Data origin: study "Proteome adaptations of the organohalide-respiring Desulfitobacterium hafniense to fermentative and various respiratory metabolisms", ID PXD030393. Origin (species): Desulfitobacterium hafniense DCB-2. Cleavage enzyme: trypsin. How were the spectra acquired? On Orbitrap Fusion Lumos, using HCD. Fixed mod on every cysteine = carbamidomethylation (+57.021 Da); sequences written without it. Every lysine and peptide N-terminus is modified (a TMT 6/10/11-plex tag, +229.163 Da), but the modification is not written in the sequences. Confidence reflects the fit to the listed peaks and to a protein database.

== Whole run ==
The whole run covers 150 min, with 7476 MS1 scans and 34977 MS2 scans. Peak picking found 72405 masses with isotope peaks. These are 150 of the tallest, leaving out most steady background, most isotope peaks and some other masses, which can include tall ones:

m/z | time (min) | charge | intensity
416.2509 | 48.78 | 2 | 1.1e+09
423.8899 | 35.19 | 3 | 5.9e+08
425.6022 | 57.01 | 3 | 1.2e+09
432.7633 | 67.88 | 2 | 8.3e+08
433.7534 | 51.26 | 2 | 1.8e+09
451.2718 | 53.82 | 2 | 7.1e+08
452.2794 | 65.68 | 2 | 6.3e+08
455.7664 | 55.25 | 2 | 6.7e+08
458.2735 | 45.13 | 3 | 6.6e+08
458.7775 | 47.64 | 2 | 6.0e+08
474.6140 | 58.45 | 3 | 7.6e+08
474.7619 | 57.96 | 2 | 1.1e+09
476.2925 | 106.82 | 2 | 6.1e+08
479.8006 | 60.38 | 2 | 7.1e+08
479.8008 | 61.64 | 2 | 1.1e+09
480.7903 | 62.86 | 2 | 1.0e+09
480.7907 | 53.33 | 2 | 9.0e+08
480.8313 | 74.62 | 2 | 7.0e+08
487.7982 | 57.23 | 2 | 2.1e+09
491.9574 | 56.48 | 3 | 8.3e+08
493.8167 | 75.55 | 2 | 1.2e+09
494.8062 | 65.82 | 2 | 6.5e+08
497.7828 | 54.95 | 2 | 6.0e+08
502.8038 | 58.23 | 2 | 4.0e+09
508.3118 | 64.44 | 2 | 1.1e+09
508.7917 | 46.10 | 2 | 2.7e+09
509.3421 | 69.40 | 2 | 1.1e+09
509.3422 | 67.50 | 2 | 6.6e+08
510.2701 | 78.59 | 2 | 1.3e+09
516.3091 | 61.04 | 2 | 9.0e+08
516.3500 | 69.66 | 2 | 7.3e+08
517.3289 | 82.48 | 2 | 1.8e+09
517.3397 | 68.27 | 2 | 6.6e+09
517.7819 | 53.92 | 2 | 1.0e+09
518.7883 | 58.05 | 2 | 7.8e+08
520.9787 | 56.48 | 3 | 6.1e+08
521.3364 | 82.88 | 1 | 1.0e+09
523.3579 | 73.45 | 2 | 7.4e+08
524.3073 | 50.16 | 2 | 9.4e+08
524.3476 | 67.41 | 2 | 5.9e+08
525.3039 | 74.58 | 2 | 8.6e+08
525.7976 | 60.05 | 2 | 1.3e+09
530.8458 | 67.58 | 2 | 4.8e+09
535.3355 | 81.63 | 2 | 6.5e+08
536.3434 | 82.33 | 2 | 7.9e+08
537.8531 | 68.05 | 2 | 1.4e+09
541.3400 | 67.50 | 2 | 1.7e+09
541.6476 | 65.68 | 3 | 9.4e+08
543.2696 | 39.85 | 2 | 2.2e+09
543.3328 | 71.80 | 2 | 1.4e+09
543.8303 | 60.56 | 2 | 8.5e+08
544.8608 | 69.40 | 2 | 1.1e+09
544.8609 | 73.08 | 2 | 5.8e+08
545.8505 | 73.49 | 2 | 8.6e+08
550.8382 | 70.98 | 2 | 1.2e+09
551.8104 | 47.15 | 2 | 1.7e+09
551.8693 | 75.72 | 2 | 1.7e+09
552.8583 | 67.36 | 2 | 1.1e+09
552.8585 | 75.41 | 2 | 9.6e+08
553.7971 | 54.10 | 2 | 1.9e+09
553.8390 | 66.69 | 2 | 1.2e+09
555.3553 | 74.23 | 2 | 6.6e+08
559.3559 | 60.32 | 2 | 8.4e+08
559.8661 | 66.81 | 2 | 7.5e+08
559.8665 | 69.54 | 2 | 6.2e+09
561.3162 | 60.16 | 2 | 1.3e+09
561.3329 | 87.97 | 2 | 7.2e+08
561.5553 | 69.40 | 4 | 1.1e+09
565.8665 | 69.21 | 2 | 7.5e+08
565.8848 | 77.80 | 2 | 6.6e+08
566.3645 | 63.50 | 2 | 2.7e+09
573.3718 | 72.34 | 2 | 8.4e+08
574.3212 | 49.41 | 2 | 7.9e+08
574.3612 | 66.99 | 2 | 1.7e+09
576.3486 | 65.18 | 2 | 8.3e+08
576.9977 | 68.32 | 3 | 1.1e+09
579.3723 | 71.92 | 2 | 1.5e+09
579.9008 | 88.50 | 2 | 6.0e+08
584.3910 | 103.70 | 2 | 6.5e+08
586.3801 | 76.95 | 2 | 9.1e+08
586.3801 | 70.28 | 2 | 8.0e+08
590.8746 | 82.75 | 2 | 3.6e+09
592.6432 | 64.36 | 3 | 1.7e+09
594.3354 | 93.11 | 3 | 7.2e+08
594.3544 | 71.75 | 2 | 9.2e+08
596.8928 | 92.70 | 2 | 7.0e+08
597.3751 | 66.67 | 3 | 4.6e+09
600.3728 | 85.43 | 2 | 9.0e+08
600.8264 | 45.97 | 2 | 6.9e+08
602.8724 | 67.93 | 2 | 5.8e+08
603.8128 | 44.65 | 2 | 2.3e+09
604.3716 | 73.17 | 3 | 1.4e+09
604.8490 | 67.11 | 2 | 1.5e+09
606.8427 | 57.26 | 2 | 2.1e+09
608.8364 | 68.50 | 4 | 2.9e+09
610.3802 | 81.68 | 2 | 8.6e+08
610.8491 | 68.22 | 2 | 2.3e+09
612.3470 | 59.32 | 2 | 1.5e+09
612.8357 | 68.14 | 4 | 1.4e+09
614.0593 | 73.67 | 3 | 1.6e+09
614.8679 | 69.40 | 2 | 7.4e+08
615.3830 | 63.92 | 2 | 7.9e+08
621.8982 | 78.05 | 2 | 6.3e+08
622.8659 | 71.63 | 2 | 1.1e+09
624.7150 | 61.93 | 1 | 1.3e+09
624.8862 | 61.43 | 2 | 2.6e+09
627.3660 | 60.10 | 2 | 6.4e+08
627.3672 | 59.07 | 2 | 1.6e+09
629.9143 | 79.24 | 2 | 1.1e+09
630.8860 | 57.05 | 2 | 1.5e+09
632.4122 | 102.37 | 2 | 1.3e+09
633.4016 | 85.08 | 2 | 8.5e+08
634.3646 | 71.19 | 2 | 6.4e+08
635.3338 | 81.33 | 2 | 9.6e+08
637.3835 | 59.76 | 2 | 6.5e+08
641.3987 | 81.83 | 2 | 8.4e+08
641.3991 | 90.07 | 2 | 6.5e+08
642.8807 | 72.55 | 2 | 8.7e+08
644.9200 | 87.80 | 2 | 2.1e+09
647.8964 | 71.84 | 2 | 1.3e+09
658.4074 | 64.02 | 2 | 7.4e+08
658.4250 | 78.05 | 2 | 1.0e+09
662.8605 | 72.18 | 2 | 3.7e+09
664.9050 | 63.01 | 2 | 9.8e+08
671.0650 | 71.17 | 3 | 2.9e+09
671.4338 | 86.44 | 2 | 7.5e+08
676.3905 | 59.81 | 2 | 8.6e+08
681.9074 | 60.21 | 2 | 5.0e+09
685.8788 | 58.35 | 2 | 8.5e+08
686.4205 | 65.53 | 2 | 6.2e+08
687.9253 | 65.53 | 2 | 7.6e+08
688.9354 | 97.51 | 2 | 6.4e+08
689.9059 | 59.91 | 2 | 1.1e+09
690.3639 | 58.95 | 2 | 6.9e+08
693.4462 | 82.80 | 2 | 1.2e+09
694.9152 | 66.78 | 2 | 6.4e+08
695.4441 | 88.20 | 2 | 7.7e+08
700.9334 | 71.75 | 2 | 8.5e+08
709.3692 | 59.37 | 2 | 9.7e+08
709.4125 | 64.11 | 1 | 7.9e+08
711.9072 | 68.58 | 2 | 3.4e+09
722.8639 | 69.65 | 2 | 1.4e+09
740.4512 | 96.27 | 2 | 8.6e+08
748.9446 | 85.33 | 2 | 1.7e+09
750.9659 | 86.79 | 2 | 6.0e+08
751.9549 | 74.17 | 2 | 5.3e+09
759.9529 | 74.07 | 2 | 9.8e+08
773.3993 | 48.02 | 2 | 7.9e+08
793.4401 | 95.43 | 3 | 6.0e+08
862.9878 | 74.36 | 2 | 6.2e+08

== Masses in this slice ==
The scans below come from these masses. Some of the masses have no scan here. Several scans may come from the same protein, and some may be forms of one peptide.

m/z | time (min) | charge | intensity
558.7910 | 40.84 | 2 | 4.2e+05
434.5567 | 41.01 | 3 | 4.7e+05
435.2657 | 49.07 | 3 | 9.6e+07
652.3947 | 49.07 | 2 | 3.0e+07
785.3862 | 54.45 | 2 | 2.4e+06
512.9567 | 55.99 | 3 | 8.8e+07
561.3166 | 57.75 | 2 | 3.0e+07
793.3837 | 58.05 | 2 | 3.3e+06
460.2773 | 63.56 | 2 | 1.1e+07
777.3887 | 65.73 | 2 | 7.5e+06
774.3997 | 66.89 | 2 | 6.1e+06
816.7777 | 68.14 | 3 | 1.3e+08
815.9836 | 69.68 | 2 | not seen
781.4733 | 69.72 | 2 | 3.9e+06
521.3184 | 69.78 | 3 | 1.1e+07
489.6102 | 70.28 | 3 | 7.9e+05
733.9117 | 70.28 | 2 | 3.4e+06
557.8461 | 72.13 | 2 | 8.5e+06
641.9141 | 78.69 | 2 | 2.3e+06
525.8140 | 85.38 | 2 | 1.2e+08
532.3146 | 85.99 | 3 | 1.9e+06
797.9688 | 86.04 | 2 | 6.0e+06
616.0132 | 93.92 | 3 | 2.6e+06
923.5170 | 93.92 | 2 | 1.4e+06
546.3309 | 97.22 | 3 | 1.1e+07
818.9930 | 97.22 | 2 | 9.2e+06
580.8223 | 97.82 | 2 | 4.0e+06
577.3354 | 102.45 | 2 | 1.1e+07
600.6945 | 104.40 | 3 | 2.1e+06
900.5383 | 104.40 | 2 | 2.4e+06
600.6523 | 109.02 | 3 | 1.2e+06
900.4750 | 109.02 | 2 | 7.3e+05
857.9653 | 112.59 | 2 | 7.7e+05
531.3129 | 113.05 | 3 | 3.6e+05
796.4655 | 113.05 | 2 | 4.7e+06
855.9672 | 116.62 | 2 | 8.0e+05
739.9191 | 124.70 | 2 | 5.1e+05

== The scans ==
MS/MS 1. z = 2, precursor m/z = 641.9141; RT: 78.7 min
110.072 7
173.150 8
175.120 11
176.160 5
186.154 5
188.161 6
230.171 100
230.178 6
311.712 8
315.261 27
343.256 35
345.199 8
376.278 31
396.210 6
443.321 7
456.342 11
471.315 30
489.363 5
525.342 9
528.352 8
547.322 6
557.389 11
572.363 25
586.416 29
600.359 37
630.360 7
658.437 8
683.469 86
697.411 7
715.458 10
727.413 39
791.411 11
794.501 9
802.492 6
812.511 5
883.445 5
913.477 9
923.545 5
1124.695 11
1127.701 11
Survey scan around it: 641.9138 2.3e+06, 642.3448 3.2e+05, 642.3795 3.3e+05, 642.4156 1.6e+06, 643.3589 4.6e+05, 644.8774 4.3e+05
Hits: {"LQEPPLK": "confident, 99%"}
Source protein: Molybdopterin oxidoreductase (Dhaf_2348, B8FTE5)
Assignments: whole tag (230.171), a1 (315.261), b1 (343.256), y1 (376.278), a2 (443.321), b2 (471.315), y2 (489.363), a3 (572.363), y3 (586.416), b3 (600.359), y4 (683.469), b4 (697.411), y5-H2O (794.501), y5 (812.511), y6-NH3 (923.545)

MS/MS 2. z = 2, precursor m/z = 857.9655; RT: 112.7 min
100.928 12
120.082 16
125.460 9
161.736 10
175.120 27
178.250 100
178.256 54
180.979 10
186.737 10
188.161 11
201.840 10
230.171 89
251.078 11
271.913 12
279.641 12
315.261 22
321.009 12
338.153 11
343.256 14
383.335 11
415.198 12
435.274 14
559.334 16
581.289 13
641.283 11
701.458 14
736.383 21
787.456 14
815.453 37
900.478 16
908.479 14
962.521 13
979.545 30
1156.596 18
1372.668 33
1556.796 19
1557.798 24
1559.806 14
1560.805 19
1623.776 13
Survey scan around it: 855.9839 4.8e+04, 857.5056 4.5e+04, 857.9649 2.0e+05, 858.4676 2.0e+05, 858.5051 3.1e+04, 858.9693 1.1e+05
Hits: {"ISEQQFW(kyn)QIFR": "fairly confident, 90%"}
Source protein: Uncharacterized protein (Dhaf_3033, B8FZZ5)
Assignments: immonium F (120.082), y1 (175.120), whole tag (230.171), a1 (315.261), b1 (343.256), y3 (435.274), b3 (559.334), y5-NH3 (736.383), a5 (787.456), b5 (815.453), y6 (900.478), b6 (962.521), y8 (1156.596), y10 (1372.668)

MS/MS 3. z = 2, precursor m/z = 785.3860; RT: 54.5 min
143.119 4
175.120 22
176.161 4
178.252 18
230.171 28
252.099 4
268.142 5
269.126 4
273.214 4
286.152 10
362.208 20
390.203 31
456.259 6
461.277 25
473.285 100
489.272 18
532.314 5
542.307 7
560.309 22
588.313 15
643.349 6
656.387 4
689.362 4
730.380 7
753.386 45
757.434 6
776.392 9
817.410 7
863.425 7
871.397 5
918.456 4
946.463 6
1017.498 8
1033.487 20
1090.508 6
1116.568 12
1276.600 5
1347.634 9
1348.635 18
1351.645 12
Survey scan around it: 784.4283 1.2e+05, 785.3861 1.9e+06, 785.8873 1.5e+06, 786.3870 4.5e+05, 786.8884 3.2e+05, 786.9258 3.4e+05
Hits: {"CVAM(ox)SSTDGLQR": "confident, 99%"}
Source protein: ATP synthase subunit beta (atpD, B8FZ34)
Assignments: y1 (175.120), whole tag (230.171), y2-NH3 (286.152), a1 (362.208), b1 (390.203), y4-NH3 (456.259), a2 (461.277), y4 (473.285), b2 (489.272), a3 (532.314), b3 (560.309), y5 (588.313), b4-CH4SO (643.349), y6 (689.362), b5-CH4SO (730.380), precursor-CH4SO 2+ (753.386), y7 (776.392), b6-CH4SO (817.410), y8 (863.425), b7-CH4SO (918.456), y9-CH4SO (946.463), y10-CH4SO (1017.498), b8-CH4SO (1033.487), b9-CH4SO (1090.508), y11-CH4SO (1116.568)

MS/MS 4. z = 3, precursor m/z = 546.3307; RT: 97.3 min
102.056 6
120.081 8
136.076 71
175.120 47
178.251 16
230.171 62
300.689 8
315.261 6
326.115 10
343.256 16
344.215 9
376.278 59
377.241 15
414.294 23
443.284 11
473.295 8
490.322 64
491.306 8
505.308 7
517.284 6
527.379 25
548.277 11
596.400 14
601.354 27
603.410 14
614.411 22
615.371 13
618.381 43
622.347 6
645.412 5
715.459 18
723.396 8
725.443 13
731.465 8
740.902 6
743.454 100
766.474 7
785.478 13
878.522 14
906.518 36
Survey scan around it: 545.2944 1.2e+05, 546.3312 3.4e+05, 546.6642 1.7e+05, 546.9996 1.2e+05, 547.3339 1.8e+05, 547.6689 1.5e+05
Hits: {"LAISEYIQNK": "confident, 99%"}
Source protein: Coenzyme F420:L-glutamate ligase-like domain-containing protein (Dhaf_4913, B8G0H1)
Assignments: immonium E (102.056), immonium Y (136.076), whole tag (230.171), a1 (315.261), b1 (343.256), y1 (376.278), b2 (414.294), y2-NH3 (473.295), y2 (490.322), b3 (527.379), b4-H2O (596.400), y3-NH3 (601.354), b4 (614.411), y3 (618.381), a5 (715.459), b5-H2O (725.443), y4 (731.465), b5 (743.454), a6 (878.522), b6 (906.518)

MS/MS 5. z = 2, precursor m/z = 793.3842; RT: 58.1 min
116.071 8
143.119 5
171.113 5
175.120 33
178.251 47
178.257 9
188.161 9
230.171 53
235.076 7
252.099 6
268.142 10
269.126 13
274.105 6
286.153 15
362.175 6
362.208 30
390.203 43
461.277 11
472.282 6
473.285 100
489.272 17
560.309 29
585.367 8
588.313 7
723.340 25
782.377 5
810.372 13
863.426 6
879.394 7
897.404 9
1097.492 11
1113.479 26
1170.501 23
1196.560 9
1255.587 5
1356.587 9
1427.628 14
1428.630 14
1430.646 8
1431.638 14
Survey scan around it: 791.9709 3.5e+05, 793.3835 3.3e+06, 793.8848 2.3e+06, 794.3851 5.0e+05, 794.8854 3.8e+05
Relative to scan 3, the neutral mass is about 16.00 Da heavier. Recurring here: scan 3's b1, b2, b3, y1, y4, y5 and y8.
Hits: {"CVAM(diox)SSTDGLQR": "fairly confident, 90%"}
Source protein: ATP synthase subunit beta (atpD, B8FZ34)
Assignments: int(VA-CO) (143.119), int(VA) (171.113), y1 (175.120), whole tag (230.171), int(AM(diox)) (235.076), int(TDG) (274.105), y2-NH3 (286.153), a1 (362.208), b1 (390.203), a2 (461.277), y4 (473.285), b2 (489.272), b3 (560.309), y5 (588.313), b4 (723.340), a5 (782.377), b5 (810.372), y8 (863.426), b6-H2O (879.394), b6 (897.404), y10 (1097.492), b8 (1113.479), b9 (1170.501), y11 (1196.560)

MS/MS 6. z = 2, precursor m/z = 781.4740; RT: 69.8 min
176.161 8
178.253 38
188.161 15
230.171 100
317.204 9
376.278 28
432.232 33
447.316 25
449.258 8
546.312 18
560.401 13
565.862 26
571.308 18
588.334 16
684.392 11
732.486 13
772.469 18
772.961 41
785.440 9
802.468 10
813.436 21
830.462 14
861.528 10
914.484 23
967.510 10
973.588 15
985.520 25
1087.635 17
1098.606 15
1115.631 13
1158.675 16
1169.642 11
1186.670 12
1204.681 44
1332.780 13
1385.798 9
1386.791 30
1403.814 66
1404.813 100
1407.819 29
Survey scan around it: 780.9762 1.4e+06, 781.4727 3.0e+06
Hits: {"SDRLETALAK": "confident, 99%"}
Source protein: Tryptophan synthase alpha chain (trpA, B8FVH7)
Assignments: whole tag (230.171), b1 (317.204), y1 (376.278), b2 (432.232), y2 (447.316), y3 (560.401), y8 2+ (565.862), b3-NH3 (571.308), b3 (588.334), b4-NH3 (684.392), y5 (732.486), precursor-H2O 2+ (772.469), precursor-NH3 2+ (772.961), a5 (802.468), b5-NH3 (813.436), b5 (830.462), y6 (861.528), b6-NH3 (914.484), b7-NH3 (985.520), a8 (1087.635), b8-NH3 (1098.606), b8 (1115.631), a9 (1158.675), b9-NH3 (1169.642), b9 (1186.670)

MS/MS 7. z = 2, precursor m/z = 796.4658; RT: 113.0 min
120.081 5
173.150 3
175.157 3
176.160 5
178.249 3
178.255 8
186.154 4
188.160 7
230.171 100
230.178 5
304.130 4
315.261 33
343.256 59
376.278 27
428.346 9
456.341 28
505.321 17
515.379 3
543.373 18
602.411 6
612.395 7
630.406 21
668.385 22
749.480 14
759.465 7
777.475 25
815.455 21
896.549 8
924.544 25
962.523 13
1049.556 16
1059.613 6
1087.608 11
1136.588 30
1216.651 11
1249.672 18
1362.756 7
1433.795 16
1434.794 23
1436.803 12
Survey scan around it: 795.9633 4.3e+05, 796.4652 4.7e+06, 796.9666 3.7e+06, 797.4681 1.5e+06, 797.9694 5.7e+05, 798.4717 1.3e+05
Hits: {"LISSFFYEK": "confident, 99%"}
Source protein: protein-glutamate O-methyltransferase (Dhaf_4203, B8FTW8)
Assignments: immonium F (120.081), whole tag (230.171), a1 (315.261), b1 (343.256), y1 (376.278), a2 (428.346), b2 (456.341), y2 (505.321), a3 (515.379), b3 (543.373), a4 (602.411), b4-H2O (612.395), b4 (630.406), y3 (668.385), a5 (749.480), b5-H2O (759.465), b5 (777.475), y4 (815.455), a6 (896.549), b6 (924.544), y5 (962.523), y6 (1049.556), a7 (1059.613), b7 (1087.608), y7 (1136.588), b8 (1216.651), y8 (1249.672)

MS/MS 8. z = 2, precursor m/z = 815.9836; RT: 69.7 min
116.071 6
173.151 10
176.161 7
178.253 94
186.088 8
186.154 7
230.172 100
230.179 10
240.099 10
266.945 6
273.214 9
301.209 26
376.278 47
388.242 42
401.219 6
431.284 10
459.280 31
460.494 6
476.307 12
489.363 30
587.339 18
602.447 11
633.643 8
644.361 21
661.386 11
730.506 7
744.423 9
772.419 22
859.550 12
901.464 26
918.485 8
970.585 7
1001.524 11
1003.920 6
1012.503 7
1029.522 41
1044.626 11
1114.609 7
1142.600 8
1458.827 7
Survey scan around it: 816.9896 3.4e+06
Hits: {"ASAQGQEQLLK": "confident, 99%"}
Source protein: Uncharacterized protein (Dhaf_3235, B8G1K1)
Assignments: int(QG) (186.088), whole tag (230.172), a1 (273.214), b1 (301.209), y1 (376.278), b2 (388.242), a3 (431.284), b3 (459.280), y2 (489.363), b4 (587.339), y3 (602.447), b5 (644.361), y4 (730.506), a6 (744.423), b6 (772.419), y5 (859.550), b7 (901.464), y6-NH3 (970.585), a8 (1001.524), b8-NH3 (1012.503), b8 (1029.522), y7 (1044.626), a9 (1114.609), b9 (1142.600)

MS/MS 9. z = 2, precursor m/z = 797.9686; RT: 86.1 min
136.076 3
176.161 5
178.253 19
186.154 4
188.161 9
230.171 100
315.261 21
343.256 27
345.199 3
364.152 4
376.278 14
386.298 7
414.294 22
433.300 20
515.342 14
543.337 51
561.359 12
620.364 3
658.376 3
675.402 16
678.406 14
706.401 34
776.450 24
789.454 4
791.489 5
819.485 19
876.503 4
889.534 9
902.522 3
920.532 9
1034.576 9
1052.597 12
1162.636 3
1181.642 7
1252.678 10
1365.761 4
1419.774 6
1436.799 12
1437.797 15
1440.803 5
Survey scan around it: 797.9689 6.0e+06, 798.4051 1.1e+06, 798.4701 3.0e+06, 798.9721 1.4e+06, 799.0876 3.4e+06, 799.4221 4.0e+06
Hits: {"LAEYITNQGK": "confident, 99%"}
Source protein: tRNA pseudouridine synthase B (truB, B8FR03)
Assignments: immonium Y (136.076), whole tag (230.171), a1 (315.261), b1 (343.256), int(AEY) (364.152), y1 (376.278), a2 (386.298), b2 (414.294), y2 (433.300), a3 (515.342), b3 (543.337), y3 (561.359), y4-NH3 (658.376), y4 (675.402), a4 (678.406), b4 (706.401), y5 (776.450), precursor-NH3 2+ (789.454), a5 (791.489), b5 (819.485), y6 (889.534), b6-H2O (902.522), b6 (920.532), b7 (1034.576), y7 (1052.597), b8 (1162.636), y8 (1181.642), y9 (1252.678)

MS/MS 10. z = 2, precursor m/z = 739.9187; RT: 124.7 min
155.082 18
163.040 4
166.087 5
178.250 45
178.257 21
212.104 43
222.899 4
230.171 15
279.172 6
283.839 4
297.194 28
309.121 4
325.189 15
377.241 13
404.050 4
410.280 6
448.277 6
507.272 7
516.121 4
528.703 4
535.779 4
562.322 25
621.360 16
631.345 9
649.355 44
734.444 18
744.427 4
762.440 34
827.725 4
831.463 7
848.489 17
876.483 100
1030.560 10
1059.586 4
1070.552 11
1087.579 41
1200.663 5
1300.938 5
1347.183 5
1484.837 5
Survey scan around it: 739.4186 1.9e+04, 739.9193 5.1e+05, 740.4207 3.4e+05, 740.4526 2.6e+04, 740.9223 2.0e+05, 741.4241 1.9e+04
Hits: {"FANSLNPGGILF": "confident, 99%"}
Source protein: protein-glutamate O-methyltransferase (Dhaf_4203, B8FTW8)
Assignments: int(PG) (155.082), y1 (166.087), int(NP) (212.104), whole tag (230.171), y2 (279.172), int(LNP) (325.189), b1 (377.241), b2 (448.277), b3 (562.322), a4 (621.360), b4-H2O (631.345), b4 (649.355), a5 (734.444), b5-H2O (744.427), b5 (762.440), a6 (848.489), b6 (876.483), b8 (1030.560), a9 (1059.586), b9-NH3 (1070.552), b9 (1087.579), b10 (1200.663)

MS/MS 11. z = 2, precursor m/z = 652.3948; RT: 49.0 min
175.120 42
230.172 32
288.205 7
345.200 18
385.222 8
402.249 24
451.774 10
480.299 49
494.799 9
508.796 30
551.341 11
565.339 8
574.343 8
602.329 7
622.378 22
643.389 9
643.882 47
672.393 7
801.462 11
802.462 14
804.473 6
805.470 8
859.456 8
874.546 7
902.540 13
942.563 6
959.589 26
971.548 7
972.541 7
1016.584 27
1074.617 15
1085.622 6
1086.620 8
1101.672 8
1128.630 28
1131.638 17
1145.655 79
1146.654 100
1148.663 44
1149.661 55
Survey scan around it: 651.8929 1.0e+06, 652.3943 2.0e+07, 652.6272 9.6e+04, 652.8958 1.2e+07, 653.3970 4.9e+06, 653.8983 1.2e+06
Hits: {"DKAENIR": "confident, 99%"}
Source protein: Cephalosporin hydroxylase (Dhaf_4184, B8FTV0)
Assignments: y1 (175.120), whole tag (230.172), y2 (288.205), b1 (345.200), y3-NH3 (385.222), y3 (402.249), b4 2+ (451.774), y6 2+ (480.299), b5 2+ (508.796), b6 2+ (565.339), y5 (602.329), precursor-H2O 2+ (643.389), precursor-NH3 2+ (643.882), int(KAEN) (672.393), a4 (874.546), b4 (902.540), y6-NH3 (942.563), y6 (959.589), b5 (1016.584)

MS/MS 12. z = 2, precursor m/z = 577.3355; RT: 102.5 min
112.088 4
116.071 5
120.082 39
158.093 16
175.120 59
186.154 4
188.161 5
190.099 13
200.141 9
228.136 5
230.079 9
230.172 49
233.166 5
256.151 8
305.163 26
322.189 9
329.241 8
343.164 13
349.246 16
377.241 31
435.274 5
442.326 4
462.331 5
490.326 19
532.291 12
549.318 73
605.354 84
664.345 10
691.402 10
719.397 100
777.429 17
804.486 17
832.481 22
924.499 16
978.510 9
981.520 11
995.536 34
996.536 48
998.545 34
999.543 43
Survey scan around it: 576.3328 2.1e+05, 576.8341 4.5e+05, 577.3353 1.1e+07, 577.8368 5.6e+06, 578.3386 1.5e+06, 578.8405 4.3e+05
Hits: {"FIDNIFR": "confident, 99%"}
Source protein: ATP synthase subunit beta (atpD, B8FZ34)
Assignments: immonium R-NH3 (112.088), immonium F (120.082), y1-NH3 (158.093), y1 (175.120), int(NI-CO) (200.141), int(NI) (228.136), int(DN) (230.079), whole tag (230.172), y2-NH3 (305.163), y2 (322.189), int(IDN) (343.164), a1 (349.246), b1 (377.241), y3 (435.274), a2 (462.331), b2 (490.326), y4-NH3 (532.291), y4 (549.318), b3 (605.354), y5 (664.345), a4 (691.402), b4 (719.397), y6 (777.429), a5 (804.486), b5 (832.481)

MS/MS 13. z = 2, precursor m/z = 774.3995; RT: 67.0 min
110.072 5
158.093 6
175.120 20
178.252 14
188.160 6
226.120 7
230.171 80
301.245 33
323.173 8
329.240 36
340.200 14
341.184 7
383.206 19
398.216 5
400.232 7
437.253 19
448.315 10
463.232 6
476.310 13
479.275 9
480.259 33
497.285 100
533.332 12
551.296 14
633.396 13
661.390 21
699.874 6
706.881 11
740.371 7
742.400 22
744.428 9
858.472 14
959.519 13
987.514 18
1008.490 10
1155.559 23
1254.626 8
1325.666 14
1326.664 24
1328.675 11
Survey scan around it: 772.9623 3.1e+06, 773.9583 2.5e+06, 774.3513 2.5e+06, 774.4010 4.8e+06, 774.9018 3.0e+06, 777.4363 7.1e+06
Hits: {"VFGQM(ox)NEPPGAR": "confident, 99%"}
Source protein: ATP synthase subunit beta (atpD, B8FZ34)
Assignments: y1-NH3 (158.093), y1 (175.120), int(PGA) (226.120), whole tag (230.171), a1 (301.245), int(PPGA) (323.173), b1 (329.240), y4-NH3 (383.206), y4 (400.232), a2 (448.315), b2 (476.310), y5-NH3 (480.259), y5 (497.285), b3 (533.332), a4 (633.396), b4 (661.390), y7 (740.371), precursor-CH4SO 2+ (742.400), b5-CH4SO (744.428), b6-CH4SO (858.472), b7-CH4SO (987.514), y10-CH4SO (1008.490), y11-CH4SO (1155.559)

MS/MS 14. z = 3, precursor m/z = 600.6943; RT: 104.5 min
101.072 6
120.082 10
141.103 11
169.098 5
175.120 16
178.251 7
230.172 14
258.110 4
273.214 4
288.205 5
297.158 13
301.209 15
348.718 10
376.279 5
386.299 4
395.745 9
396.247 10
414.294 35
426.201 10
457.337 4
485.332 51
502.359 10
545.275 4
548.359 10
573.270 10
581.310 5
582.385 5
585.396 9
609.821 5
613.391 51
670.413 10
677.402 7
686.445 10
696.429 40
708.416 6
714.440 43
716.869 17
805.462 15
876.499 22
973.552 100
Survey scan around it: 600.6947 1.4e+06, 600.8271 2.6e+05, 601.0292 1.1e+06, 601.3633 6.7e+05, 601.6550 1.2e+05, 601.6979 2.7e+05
Hits: {"ALAQTIPAQEFIIR": "confident, 99%"}
Source protein: GCN5-related N-acetyltransferase (Dhaf_2383, B8FTH8)
Assignments: immonium Q (101.072), immonium F (120.082), int(PA-CO) (141.103), int(PA) (169.098), y1 (175.120), whole tag (230.172), int(QE) (258.110), a1 (273.214), y2 (288.205), int(PAQ) (297.158), b1 (301.209), a2 (386.299), b2 (414.294), int(PAQE) (426.201), a3 (457.337), b3 (485.332), y4 (548.359), int(PAQEF) (573.270), a4 (585.396), b4 (613.391), y5 (677.402), a5 (686.445), b5-H2O (696.429), b5 (714.440), y6 (805.462), y7 (876.499), y8 (973.552)

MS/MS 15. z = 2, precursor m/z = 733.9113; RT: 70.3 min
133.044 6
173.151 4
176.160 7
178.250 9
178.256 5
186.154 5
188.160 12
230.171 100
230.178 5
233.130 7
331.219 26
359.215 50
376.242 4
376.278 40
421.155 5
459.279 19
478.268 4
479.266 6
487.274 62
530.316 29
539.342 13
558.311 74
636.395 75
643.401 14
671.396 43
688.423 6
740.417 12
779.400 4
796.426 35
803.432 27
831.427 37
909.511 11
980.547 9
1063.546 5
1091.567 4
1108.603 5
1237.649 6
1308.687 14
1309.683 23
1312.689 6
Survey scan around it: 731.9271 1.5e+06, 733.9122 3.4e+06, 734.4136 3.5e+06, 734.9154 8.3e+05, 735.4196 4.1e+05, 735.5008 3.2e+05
Hits: {"EQALCPYK": "confident, 99%"}
Source protein: tRNA pseudouridine synthase B (truB, B8FR03)
Assignments: immonium C(cam) (133.044), whole tag (230.171), a1 (331.219), b1 (359.215), y1 (376.278), int(CPY) (421.155), a2 (459.279), b2 (487.274), a3 (530.316), y2 (539.342), b3 (558.311), y3 (636.395), a4 (643.401), b4 (671.396), y4-NH3 (779.400), y4 (796.426), a5 (803.432), b5 (831.427), y5 (909.511), y6 (980.547), y7 (1108.603)

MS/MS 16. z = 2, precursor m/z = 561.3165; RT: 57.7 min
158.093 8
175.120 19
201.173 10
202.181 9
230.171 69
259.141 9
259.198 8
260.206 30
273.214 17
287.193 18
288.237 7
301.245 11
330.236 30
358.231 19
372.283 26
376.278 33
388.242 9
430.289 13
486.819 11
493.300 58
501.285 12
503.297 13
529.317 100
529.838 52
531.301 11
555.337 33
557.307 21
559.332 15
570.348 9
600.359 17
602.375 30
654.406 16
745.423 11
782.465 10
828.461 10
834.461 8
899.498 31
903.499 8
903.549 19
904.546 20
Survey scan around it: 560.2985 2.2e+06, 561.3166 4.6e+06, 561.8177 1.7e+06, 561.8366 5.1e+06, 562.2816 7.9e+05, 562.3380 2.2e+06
Hits: {"M(ox)IELNTR": "tentative, 60%"}
Source protein: Molybdopterin oxidoreductase (Dhaf_2348, B8FTE5), if the peptide is right
Assignments: y1-NH3 (158.093), y1 (175.120), whole tag (230.171), y2-NH3 (259.141), y4 (503.297), precursor-CH4SO 2+ (529.317), b3-CH4SO (555.337), y6 (745.423), b5-CH4SO (782.465), b5-H2O (828.461)

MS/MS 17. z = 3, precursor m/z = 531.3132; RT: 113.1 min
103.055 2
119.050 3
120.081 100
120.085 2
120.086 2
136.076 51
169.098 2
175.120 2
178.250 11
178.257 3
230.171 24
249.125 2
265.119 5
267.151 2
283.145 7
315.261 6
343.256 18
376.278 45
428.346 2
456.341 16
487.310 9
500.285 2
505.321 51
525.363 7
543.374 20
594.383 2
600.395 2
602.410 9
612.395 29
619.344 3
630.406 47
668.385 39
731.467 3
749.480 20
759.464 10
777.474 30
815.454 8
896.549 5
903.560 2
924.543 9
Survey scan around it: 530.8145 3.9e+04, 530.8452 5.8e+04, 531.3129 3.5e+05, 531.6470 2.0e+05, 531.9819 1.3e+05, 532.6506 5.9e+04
The same neutral mass as scan 7, in a different charge state and at about the same time. The peaks in common include scan 7's b3, b4, b5, b6, y1, y2, y3 and y4.
Hits: {"LISSFFYEK": "confident, 99%"}
Source protein: protein-glutamate O-methyltransferase (Dhaf_4203, B8FTW8)
Assignments: immonium F (120.081), immonium Y (136.076), whole tag (230.171), a1 (315.261), b1 (343.256), y1 (376.278), a2 (428.346), b2 (456.341), y2-H2O (487.310), y2 (505.321), b3-H2O (525.363), b3 (543.374), a4 (602.410), b4-H2O (612.395), b4 (630.406), y3 (668.385), a5 (749.480), b5-H2O (759.464), b5 (777.474), y4 (815.454), a6 (896.549), b6 (924.543)

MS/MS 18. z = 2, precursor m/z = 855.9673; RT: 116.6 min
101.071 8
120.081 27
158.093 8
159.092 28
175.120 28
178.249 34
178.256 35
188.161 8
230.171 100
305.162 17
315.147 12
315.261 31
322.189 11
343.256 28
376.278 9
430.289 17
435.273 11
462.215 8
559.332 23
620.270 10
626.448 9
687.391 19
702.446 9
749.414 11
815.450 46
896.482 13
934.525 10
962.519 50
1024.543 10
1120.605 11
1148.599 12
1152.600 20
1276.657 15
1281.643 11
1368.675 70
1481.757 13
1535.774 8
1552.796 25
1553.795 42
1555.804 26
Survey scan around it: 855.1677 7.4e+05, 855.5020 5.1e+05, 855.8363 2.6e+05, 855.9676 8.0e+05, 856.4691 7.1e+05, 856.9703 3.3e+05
Relative to scan 2, this peptide measures about 4.00 Da lighter. Recurring here: scan 2's b1, b3, b5, b6, y1 and y3. Shifted by that mass: that scan's y6 to 896.482, y8 to 1152.600, y10 to 1368.675.
Hits: {"ISEQQFWQIFR": "confident, 99%"}
Source protein: Uncharacterized protein (Dhaf_3033, B8FZZ5)
Assignments: immonium Q (101.071), immonium F (120.081), y1-NH3 (158.093), immonium W (159.092), y1 (175.120), whole tag (230.171), y2-NH3 (305.162), int(WQ) (315.147), a1 (315.261), y2 (322.189), b1 (343.256), b2 (430.289), y3 (435.273), int(QFW) (462.215), b3 (559.332), b4 (687.391), y5 (749.414), b5 (815.450), y6 (896.482), a6 (934.525), b6 (962.519), y7 (1024.543), a7 (1120.605), b7 (1148.599), y8 (1152.600), b8 (1276.657), y9 (1281.643), y10 (1368.675)

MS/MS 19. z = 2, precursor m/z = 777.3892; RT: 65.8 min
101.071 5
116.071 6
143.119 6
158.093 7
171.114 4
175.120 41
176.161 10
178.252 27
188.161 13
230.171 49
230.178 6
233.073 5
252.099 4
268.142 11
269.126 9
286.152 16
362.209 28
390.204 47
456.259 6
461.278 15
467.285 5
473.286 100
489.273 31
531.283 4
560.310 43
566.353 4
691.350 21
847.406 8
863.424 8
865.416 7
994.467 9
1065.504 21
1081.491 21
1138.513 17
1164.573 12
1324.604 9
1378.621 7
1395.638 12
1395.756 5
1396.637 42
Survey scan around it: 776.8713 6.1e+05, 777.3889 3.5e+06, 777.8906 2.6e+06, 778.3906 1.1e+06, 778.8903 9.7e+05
Against scan 3, the neutral mass is about 15.99 Da lighter. Shared peaks include that scan's b1, b2, b3, y1, y4 and y8.
Hits: {"CVAMSSTDGLQR": "confident, 99%"}
Source protein: ATP synthase subunit beta (atpD, B8FZ34)
Assignments: immonium Q (101.071), int(VA-CO) (143.119), y1-NH3 (158.093), int(VA) (171.114), y1 (175.120), whole tag (230.171), y2-NH3 (286.152), a1 (362.209), b1 (390.204), y4-NH3 (456.259), a2 (461.278), y4 (473.286), b2 (489.273), b3 (560.310), b4 (691.350), b6-H2O (847.406), y8 (863.424), b6 (865.416), y9 (994.467), y10 (1065.504), b8 (1081.491), b9 (1138.513), y11 (1164.573)

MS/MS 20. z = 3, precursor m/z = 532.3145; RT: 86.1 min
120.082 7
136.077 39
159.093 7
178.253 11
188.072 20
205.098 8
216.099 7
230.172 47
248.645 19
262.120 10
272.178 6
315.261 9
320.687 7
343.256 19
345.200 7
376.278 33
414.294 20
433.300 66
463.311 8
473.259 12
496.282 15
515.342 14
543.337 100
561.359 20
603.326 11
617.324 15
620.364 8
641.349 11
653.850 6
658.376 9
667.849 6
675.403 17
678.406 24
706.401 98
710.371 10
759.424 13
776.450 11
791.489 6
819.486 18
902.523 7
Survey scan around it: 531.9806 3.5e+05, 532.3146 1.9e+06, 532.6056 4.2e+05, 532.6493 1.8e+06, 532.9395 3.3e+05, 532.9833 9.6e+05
Same neutral mass as scan 9, at another charge and at about the same time. Recurring here: that scan's b3, b4, b5, y1, y2, y3, y4 and y5.
Hits: {"LAEYITNQGK": "confident, 99%"}
Source protein: tRNA pseudouridine synthase B (truB, B8FR03)
Assignments: immonium Y (136.077), int(TN) (216.099), whole tag (230.172), a1 (315.261), b1 (343.256), y1 (376.278), b2 (414.294), y2 (433.300), a3 (515.342), b3 (543.337), y3 (561.359), y4-NH3 (658.376), y4 (675.403), a4 (678.406), b4 (706.401), y5-NH3 (759.424), y5 (776.450), a5 (791.489), b5 (819.486), b6-H2O (902.523)

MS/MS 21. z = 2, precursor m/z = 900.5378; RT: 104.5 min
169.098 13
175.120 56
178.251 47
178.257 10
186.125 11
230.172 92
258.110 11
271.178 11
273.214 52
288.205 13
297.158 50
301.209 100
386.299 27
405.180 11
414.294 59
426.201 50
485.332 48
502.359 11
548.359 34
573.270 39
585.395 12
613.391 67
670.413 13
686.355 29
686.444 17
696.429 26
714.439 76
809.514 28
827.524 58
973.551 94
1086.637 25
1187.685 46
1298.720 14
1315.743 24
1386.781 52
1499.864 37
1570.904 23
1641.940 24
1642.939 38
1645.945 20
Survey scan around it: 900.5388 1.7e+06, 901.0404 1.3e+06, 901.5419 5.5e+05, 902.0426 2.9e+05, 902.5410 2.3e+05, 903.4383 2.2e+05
The same neutral mass as scan 14, at another charge and at about the same time. Shared peaks include scan 14's b2, b3, b4, b5, y1, y2, y4 and y8.
Hits: {"ALAQTIPAQEFIIR": "confident, 99%"}
Source protein: GCN5-related N-acetyltransferase (Dhaf_2383, B8FTH8)
Assignments: int(PA) (169.098), y1 (175.120), whole tag (230.172), int(QE) (258.110), y2-NH3 (271.178), a1 (273.214), y2 (288.205), int(PAQ) (297.158), b1 (301.209), a2 (386.299), int(QEF) (405.180), b2 (414.294), int(PAQE) (426.201), b3 (485.332), y4 (548.359), int(PAQEF) (573.270), a4 (585.395), b4 (613.391), int(PAQEFI) (686.355), a5 (686.444), b5-H2O (696.429), b5 (714.439), b6-H2O (809.514), b6 (827.524), y8 (973.551), y9 (1086.637), y10 (1187.685), y11-NH3 (1298.720), y11 (1315.743), y12 (1386.781), y13 (1499.864)

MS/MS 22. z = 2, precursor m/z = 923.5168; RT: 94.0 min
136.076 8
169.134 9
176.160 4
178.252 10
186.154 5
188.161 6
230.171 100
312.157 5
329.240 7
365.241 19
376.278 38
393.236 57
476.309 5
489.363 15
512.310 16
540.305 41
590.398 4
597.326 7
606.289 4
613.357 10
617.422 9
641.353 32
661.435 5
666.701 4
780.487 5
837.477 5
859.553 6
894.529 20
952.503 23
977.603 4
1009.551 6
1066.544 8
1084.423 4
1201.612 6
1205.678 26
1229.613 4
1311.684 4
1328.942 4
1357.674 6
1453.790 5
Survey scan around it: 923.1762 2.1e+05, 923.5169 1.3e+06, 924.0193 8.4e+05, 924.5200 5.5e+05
Hits: {"YFTPVDGGYQIK": "confident, 99%"}
Source protein: protein-glutamate O-methyltransferase (Dhaf_4203, B8FTW8)
Assignments: immonium Y (136.076), whole tag (230.171), int(PVD) (312.157), a1 (365.241), y1 (376.278), b1 (393.236), y2 (489.363), a2 (512.310), b2 (540.305), a3 (613.357), y3 (617.422), b3 (641.353), y4 (780.487), b5 (837.477), y6 (894.529), b6 (952.503), y7 (1009.551), b8 (1066.544), a9 (1201.612), y9 (1205.678), b9 (1229.613), b10 (1357.674), y11 (1453.790)

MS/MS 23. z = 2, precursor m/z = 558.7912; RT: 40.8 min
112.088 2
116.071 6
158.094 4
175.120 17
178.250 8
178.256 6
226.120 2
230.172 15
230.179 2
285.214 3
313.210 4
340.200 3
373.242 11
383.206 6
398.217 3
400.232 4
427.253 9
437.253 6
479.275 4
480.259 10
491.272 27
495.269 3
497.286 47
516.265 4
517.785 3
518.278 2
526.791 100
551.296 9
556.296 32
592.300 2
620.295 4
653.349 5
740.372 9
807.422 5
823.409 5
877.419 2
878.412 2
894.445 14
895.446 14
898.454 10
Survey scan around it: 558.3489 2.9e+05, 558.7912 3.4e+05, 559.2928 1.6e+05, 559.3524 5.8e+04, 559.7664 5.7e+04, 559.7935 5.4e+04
Relative to scan 13, this peptide measures about 431.22 Da lighter. The peaks in common include scan 13's y1, y4, y5 and y7.
Hits: {"M(ox)NEPPGAR": "confident, 99%"}
Source protein: ATP synthase subunit beta (atpD, B8FZ34)
Assignments: immonium R-NH3 (112.088), y1-NH3 (158.094), y1 (175.120), int(PGA) (226.120), whole tag (230.172), y4-NH3 (383.206), y4 (400.232), b2-CH4SO (427.253), y5-NH3 (480.259), y5 (497.286), precursor-CH4SO 2+ (526.791), b3-CH4SO (556.296), a3 (592.300), b3 (620.295), b4-CH4SO (653.349), y7 (740.372), b6-CH4SO (807.422)

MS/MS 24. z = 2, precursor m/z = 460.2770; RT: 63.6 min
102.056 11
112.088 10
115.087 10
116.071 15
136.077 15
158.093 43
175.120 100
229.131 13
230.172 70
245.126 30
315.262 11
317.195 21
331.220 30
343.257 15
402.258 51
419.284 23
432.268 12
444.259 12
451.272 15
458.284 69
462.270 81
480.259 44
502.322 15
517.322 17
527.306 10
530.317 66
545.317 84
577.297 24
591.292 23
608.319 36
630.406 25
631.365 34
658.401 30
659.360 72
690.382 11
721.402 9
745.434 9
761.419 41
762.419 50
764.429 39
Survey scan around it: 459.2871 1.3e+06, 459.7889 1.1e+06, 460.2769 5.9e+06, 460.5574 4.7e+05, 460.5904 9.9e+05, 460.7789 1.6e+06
Hits: no confident match
Part of the spectrum fits: TAQELQYAAR [z=3] - y1 (175.120), y3 (317.195), b2 (402.258), y4 (480.259), b3 (530.317), y5 (608.319), b4 (659.360), y6 (721.402)

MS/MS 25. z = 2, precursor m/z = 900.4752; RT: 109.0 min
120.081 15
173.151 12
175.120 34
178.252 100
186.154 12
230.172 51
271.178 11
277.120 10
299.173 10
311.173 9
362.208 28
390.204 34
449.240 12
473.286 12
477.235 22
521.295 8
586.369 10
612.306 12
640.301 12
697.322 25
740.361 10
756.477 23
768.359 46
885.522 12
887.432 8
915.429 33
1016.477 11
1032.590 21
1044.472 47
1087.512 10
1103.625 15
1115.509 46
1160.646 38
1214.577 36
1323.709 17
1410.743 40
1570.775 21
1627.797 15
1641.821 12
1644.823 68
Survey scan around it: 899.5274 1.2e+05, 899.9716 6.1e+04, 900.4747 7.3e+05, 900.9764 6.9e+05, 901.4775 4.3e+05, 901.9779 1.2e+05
Hits: {"CSYGAFEAVIGQLR": "confident, 99%"}
Source protein: Chain A, iron Centre cytochrome c protein (Dhaf_3269, B8G2D7)
Assignments: immonium F (120.081), y1 (175.120), whole tag (230.172), y2-NH3 (271.178), int(FE) (277.120), int(IGQ) (299.173), a1 (362.208), b1 (390.204), a2 (449.240), y4 (473.286), b2 (477.235), y5 (586.369), a3 (612.306), b3 (640.301), b4 (697.322), a5 (740.361), y7 (756.477), b5 (768.359), y8 (885.522), a6 (887.432), b6 (915.429), a7 (1016.477), y9 (1032.590), b7 (1044.472), a8 (1087.512), y10 (1103.625), b8 (1115.509), y11 (1160.646), b9 (1214.577), y12 (1323.709), y13 (1410.743)

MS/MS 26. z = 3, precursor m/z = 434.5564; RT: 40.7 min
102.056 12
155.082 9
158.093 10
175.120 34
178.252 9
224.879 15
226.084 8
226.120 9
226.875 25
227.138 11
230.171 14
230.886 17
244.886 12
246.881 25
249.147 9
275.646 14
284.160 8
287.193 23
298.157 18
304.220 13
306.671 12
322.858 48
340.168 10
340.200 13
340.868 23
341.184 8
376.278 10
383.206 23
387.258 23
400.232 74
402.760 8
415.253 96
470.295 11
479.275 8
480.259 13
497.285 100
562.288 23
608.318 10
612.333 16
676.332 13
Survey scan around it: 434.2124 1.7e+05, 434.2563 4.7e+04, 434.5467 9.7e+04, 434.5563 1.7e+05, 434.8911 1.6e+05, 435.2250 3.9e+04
Compared with scan 23, this peptide measures about 185.08 Da heavier. Recurring here: scan 23's y1, y4 and y5.
Hits: {"GQM(ox)NEPPGAR": "confident, 99%"}
Source protein: ATP synthase subunit beta (atpD, B8FZ34)
Assignments: immonium E (102.056), int(PG) (155.082), y1-NH3 (158.093), y1 (175.120), int(PGA) (226.120), whole tag (230.171), y5 2+ (249.147), b1 (287.193), y4-NH3 (383.206), a2 (387.258), y4 (400.232), b2 (415.253), y5-NH3 (480.259), y5 (497.285), b3 (562.288), y6-H2O (608.318), b4-CH4SO (612.333), b4 (676.332)

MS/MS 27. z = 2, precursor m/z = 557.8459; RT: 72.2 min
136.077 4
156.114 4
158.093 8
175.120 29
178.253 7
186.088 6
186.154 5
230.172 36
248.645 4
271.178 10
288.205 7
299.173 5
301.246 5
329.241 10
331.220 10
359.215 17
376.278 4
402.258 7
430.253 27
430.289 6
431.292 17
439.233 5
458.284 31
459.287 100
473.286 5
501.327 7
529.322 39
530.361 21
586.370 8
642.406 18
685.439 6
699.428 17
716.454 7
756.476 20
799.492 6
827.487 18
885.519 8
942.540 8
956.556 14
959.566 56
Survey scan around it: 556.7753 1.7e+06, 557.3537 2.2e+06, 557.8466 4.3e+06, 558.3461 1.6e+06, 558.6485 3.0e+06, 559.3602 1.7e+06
Relative to scan 25, this peptide measures about 685.26 Da lighter. The peaks in common include scan 25's y1, y4, y5 and y7. Shifted by that mass: that scan's b7 to 359.215 (b1 here), b8 to 430.253 (b2 here), b9 to 529.322 (b3 here).
Hits: {"EAVIGQLR": "confident, 99%"}
Source protein: Chain A, iron Centre cytochrome c protein (Dhaf_3269, B8G2D7)
Assignments: y1-NH3 (158.093), y1 (175.120), int(GQ) (186.088), whole tag (230.172), y2-NH3 (271.178), y2 (288.205), int(IGQ) (299.173), a1 (331.220), b1 (359.215), a2 (402.258), b2 (430.253), y4 (473.286), a3 (501.327), b3 (529.322), y5 (586.370), b4 (642.406), y6 (685.439), b5 (699.428), y7 (756.476), a6 (799.492), b6 (827.487)

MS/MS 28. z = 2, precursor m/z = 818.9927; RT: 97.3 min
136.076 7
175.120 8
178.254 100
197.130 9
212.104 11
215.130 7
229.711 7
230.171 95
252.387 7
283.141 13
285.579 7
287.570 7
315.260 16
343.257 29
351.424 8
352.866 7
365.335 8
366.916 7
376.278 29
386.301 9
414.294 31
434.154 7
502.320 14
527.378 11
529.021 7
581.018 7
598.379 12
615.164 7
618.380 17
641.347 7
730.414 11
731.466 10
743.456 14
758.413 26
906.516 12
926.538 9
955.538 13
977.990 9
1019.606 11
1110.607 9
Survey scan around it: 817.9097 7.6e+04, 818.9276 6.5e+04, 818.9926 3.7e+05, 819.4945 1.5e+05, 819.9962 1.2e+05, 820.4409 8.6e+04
Same neutral mass as scan 4, in a different charge state and at about the same time. The peaks in common include that scan's b1, b2, b3, b5, b6, y1, y3 and y4.
Hits: {"LAISEYIQNK": "confident, 99%"}
Source protein: Coenzyme F420:L-glutamate ligase-like domain-containing protein (Dhaf_4913, B8G0H1)
Assignments: immonium Y (136.076), whole tag (230.171), a1 (315.260), b1 (343.257), y1 (376.278), a2 (386.301), b2 (414.294), b3 (527.378), y3 (618.380), y4 (731.466), b5 (743.456), b6 (906.516), b7 (1019.606), y7 (1110.607)

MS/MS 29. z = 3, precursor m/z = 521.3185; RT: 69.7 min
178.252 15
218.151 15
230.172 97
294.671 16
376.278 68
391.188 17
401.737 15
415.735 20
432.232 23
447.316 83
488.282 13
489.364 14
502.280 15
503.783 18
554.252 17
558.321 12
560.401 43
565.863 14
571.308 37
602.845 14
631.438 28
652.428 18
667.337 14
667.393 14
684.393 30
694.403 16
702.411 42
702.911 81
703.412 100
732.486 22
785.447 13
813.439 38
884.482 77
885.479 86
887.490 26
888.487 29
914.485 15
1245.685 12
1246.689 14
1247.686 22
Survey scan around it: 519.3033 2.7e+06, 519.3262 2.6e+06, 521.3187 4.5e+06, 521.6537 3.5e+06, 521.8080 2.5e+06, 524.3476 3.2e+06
The same neutral mass as scan 6, in a different charge state and at about the same time. The peaks in common include that scan's b2, y1, y2, y3, y5 and y8 2+.
Hits: {"SDRLETALAK": "confident, 99%"}
Source protein: Tryptophan synthase alpha chain (trpA, B8FVH7)
Assignments: whole tag (230.172), b3 2+ (294.671), y1 (376.278), b5 2+ (415.735), b2 (432.232), y2 (447.316), b8 2+ (558.321), y3 (560.401), y8 2+ (565.863), b3-NH3 (571.308), y4 (631.438), b4-NH3 (684.393), y5 (732.486), b5-NH3 (813.439), b6-NH3 (914.485)

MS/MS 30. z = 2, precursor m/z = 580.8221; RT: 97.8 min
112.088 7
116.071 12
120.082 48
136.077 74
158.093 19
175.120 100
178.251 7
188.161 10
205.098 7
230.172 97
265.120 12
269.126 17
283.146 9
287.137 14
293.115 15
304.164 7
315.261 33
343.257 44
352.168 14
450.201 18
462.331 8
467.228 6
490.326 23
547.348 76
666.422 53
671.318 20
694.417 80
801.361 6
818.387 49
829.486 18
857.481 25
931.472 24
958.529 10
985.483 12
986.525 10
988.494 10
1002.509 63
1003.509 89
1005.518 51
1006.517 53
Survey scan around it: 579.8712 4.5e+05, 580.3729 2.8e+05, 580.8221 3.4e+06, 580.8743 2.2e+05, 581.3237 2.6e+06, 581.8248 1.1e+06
Hits: {"LFGFYER": "confident, 99%"}
Source protein: GCN5-related N-acetyltransferase (Dhaf_2383, B8FTH8)
Assignments: immonium R-NH3 (112.088), immonium F (120.082), immonium Y (136.077), y1-NH3 (158.093), y1 (175.120), int(FG) (205.098), whole tag (230.172), int(YE-CO) (265.120), y2-NH3 (287.137), int(YE) (293.115), y2 (304.164), a1 (315.261), b1 (343.257), int(FGF) (352.168), y3-NH3 (450.201), a2 (462.331), y3 (467.228), b2 (490.326), b3 (547.348), a4 (666.422), y5 (671.318), b4 (694.417), y6-NH3 (801.361), y6 (818.387), a5 (829.486), b5 (857.481), a6 (958.529), b6 (986.525)

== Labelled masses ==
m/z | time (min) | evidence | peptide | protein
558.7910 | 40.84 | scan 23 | M(ox)NEPPGAR | atpD
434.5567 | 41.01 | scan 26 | GQM(ox)NEPPGAR | atpD
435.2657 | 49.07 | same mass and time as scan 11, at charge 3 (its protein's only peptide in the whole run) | DKAENIR | Cephalosporin hydroxylase (B8FTV0) (rests on one peptide)
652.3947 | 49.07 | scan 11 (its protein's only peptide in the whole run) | DKAENIR | Cephalosporin hydroxylase (B8FTV0) (rests on one peptide)
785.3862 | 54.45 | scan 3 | CVAM(ox)SSTDGLQR | atpD
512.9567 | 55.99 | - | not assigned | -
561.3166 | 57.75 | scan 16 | M(ox)IELNTR (uncertain) | Molybdopterin oxidoreductase (B8FTE5), if the peptide is right
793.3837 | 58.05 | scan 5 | CVAM(diox)SSTDGLQR | atpD
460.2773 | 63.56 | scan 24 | not assigned | -
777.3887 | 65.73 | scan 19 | CVAMSSTDGLQR | atpD
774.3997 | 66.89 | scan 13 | VFGQM(ox)NEPPGAR | atpD
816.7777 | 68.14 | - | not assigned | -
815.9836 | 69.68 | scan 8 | ASAQGQEQLLK | Uncharacterized protein (B8G1K1)
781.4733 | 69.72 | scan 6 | SDRLETALAK | trpA
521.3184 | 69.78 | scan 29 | SDRLETALAK | trpA
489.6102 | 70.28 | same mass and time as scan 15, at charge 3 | EQALCPYK | truB
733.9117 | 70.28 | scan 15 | EQALCPYK | truB
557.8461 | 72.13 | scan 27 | EAVIGQLR | Chain A, iron Centre cytochrome c protein (B8G2D7)
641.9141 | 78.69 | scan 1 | LQEPPLK | Molybdopterin oxidoreductase (B8FTE5)
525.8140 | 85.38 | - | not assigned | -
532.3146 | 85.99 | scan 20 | LAEYITNQGK | truB
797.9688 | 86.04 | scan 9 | LAEYITNQGK | truB
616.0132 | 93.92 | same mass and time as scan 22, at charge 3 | YFTPVDGGYQIK | protein-glutamate O-methyltransferase (B8FTW8)
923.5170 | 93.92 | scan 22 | YFTPVDGGYQIK | protein-glutamate O-methyltransferase (B8FTW8)
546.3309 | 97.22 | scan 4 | LAISEYIQNK | Coenzyme F420:L-glutamate ligase-like domain-containing protein (B8G0H1)
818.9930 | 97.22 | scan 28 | LAISEYIQNK | Coenzyme F420:L-glutamate ligase-like domain-containing protein (B8G0H1)
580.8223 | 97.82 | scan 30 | LFGFYER | GCN5-related N-acetyltransferase (B8FTH8)
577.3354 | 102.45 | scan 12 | FIDNIFR | atpD
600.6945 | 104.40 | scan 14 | ALAQTIPAQEFIIR | GCN5-related N-acetyltransferase (B8FTH8)
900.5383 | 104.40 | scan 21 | ALAQTIPAQEFIIR | GCN5-related N-acetyltransferase (B8FTH8)
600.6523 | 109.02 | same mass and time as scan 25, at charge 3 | CSYGAFEAVIGQLR | Chain A, iron Centre cytochrome c protein (B8G2D7)
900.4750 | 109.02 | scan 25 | CSYGAFEAVIGQLR | Chain A, iron Centre cytochrome c protein (B8G2D7)
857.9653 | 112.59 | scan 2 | ISEQQFW(kyn)QIFR | Uncharacterized protein (B8FZZ5)
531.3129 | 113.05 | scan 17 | LISSFFYEK | protein-glutamate O-methyltransferase (B8FTW8)
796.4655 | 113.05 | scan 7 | LISSFFYEK | protein-glutamate O-methyltransferase (B8FTW8)
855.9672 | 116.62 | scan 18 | ISEQQFWQIFR | Uncharacterized protein (B8FZZ5)
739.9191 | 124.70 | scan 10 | FANSLNPGGILF | protein-glutamate O-methyltransferase (B8FTW8)

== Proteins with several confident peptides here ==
- Scans 3, 5, 12, 13, 19, 23 and 26: 5 peptides of ATP synthase subunit beta (atpD, B8FZ34). These scans cover residues 56-67, 208-219 and 244-250 of its 465 residues.
- Scans 7, 10, 17 and 22: 3 peptides of protein-glutamate O-methyltransferase (Dhaf_4203, B8FTW8). These scans cover residues 166-177, 224-235 and 252-260 of its 264 residues.
- Scans 9, 15 and 20: 2 peptides of tRNA pseudouridine synthase B (truB, B8FR03). These scans cover residues 55-64 and 285-292 of its 294 residues.
- Scans 14, 21 and 30: 2 peptides of GCN5-related N-acetyltransferase (Dhaf_2383, B8FTH8). These scans cover residues 121-127 and 241-254 of its 302 residues.
- Scans 25 and 27: 2 peptides of Chain A, iron Centre cytochrome c protein (Dhaf_3269, B8G2D7). These scans cover residues 76-89 of its 281 residues.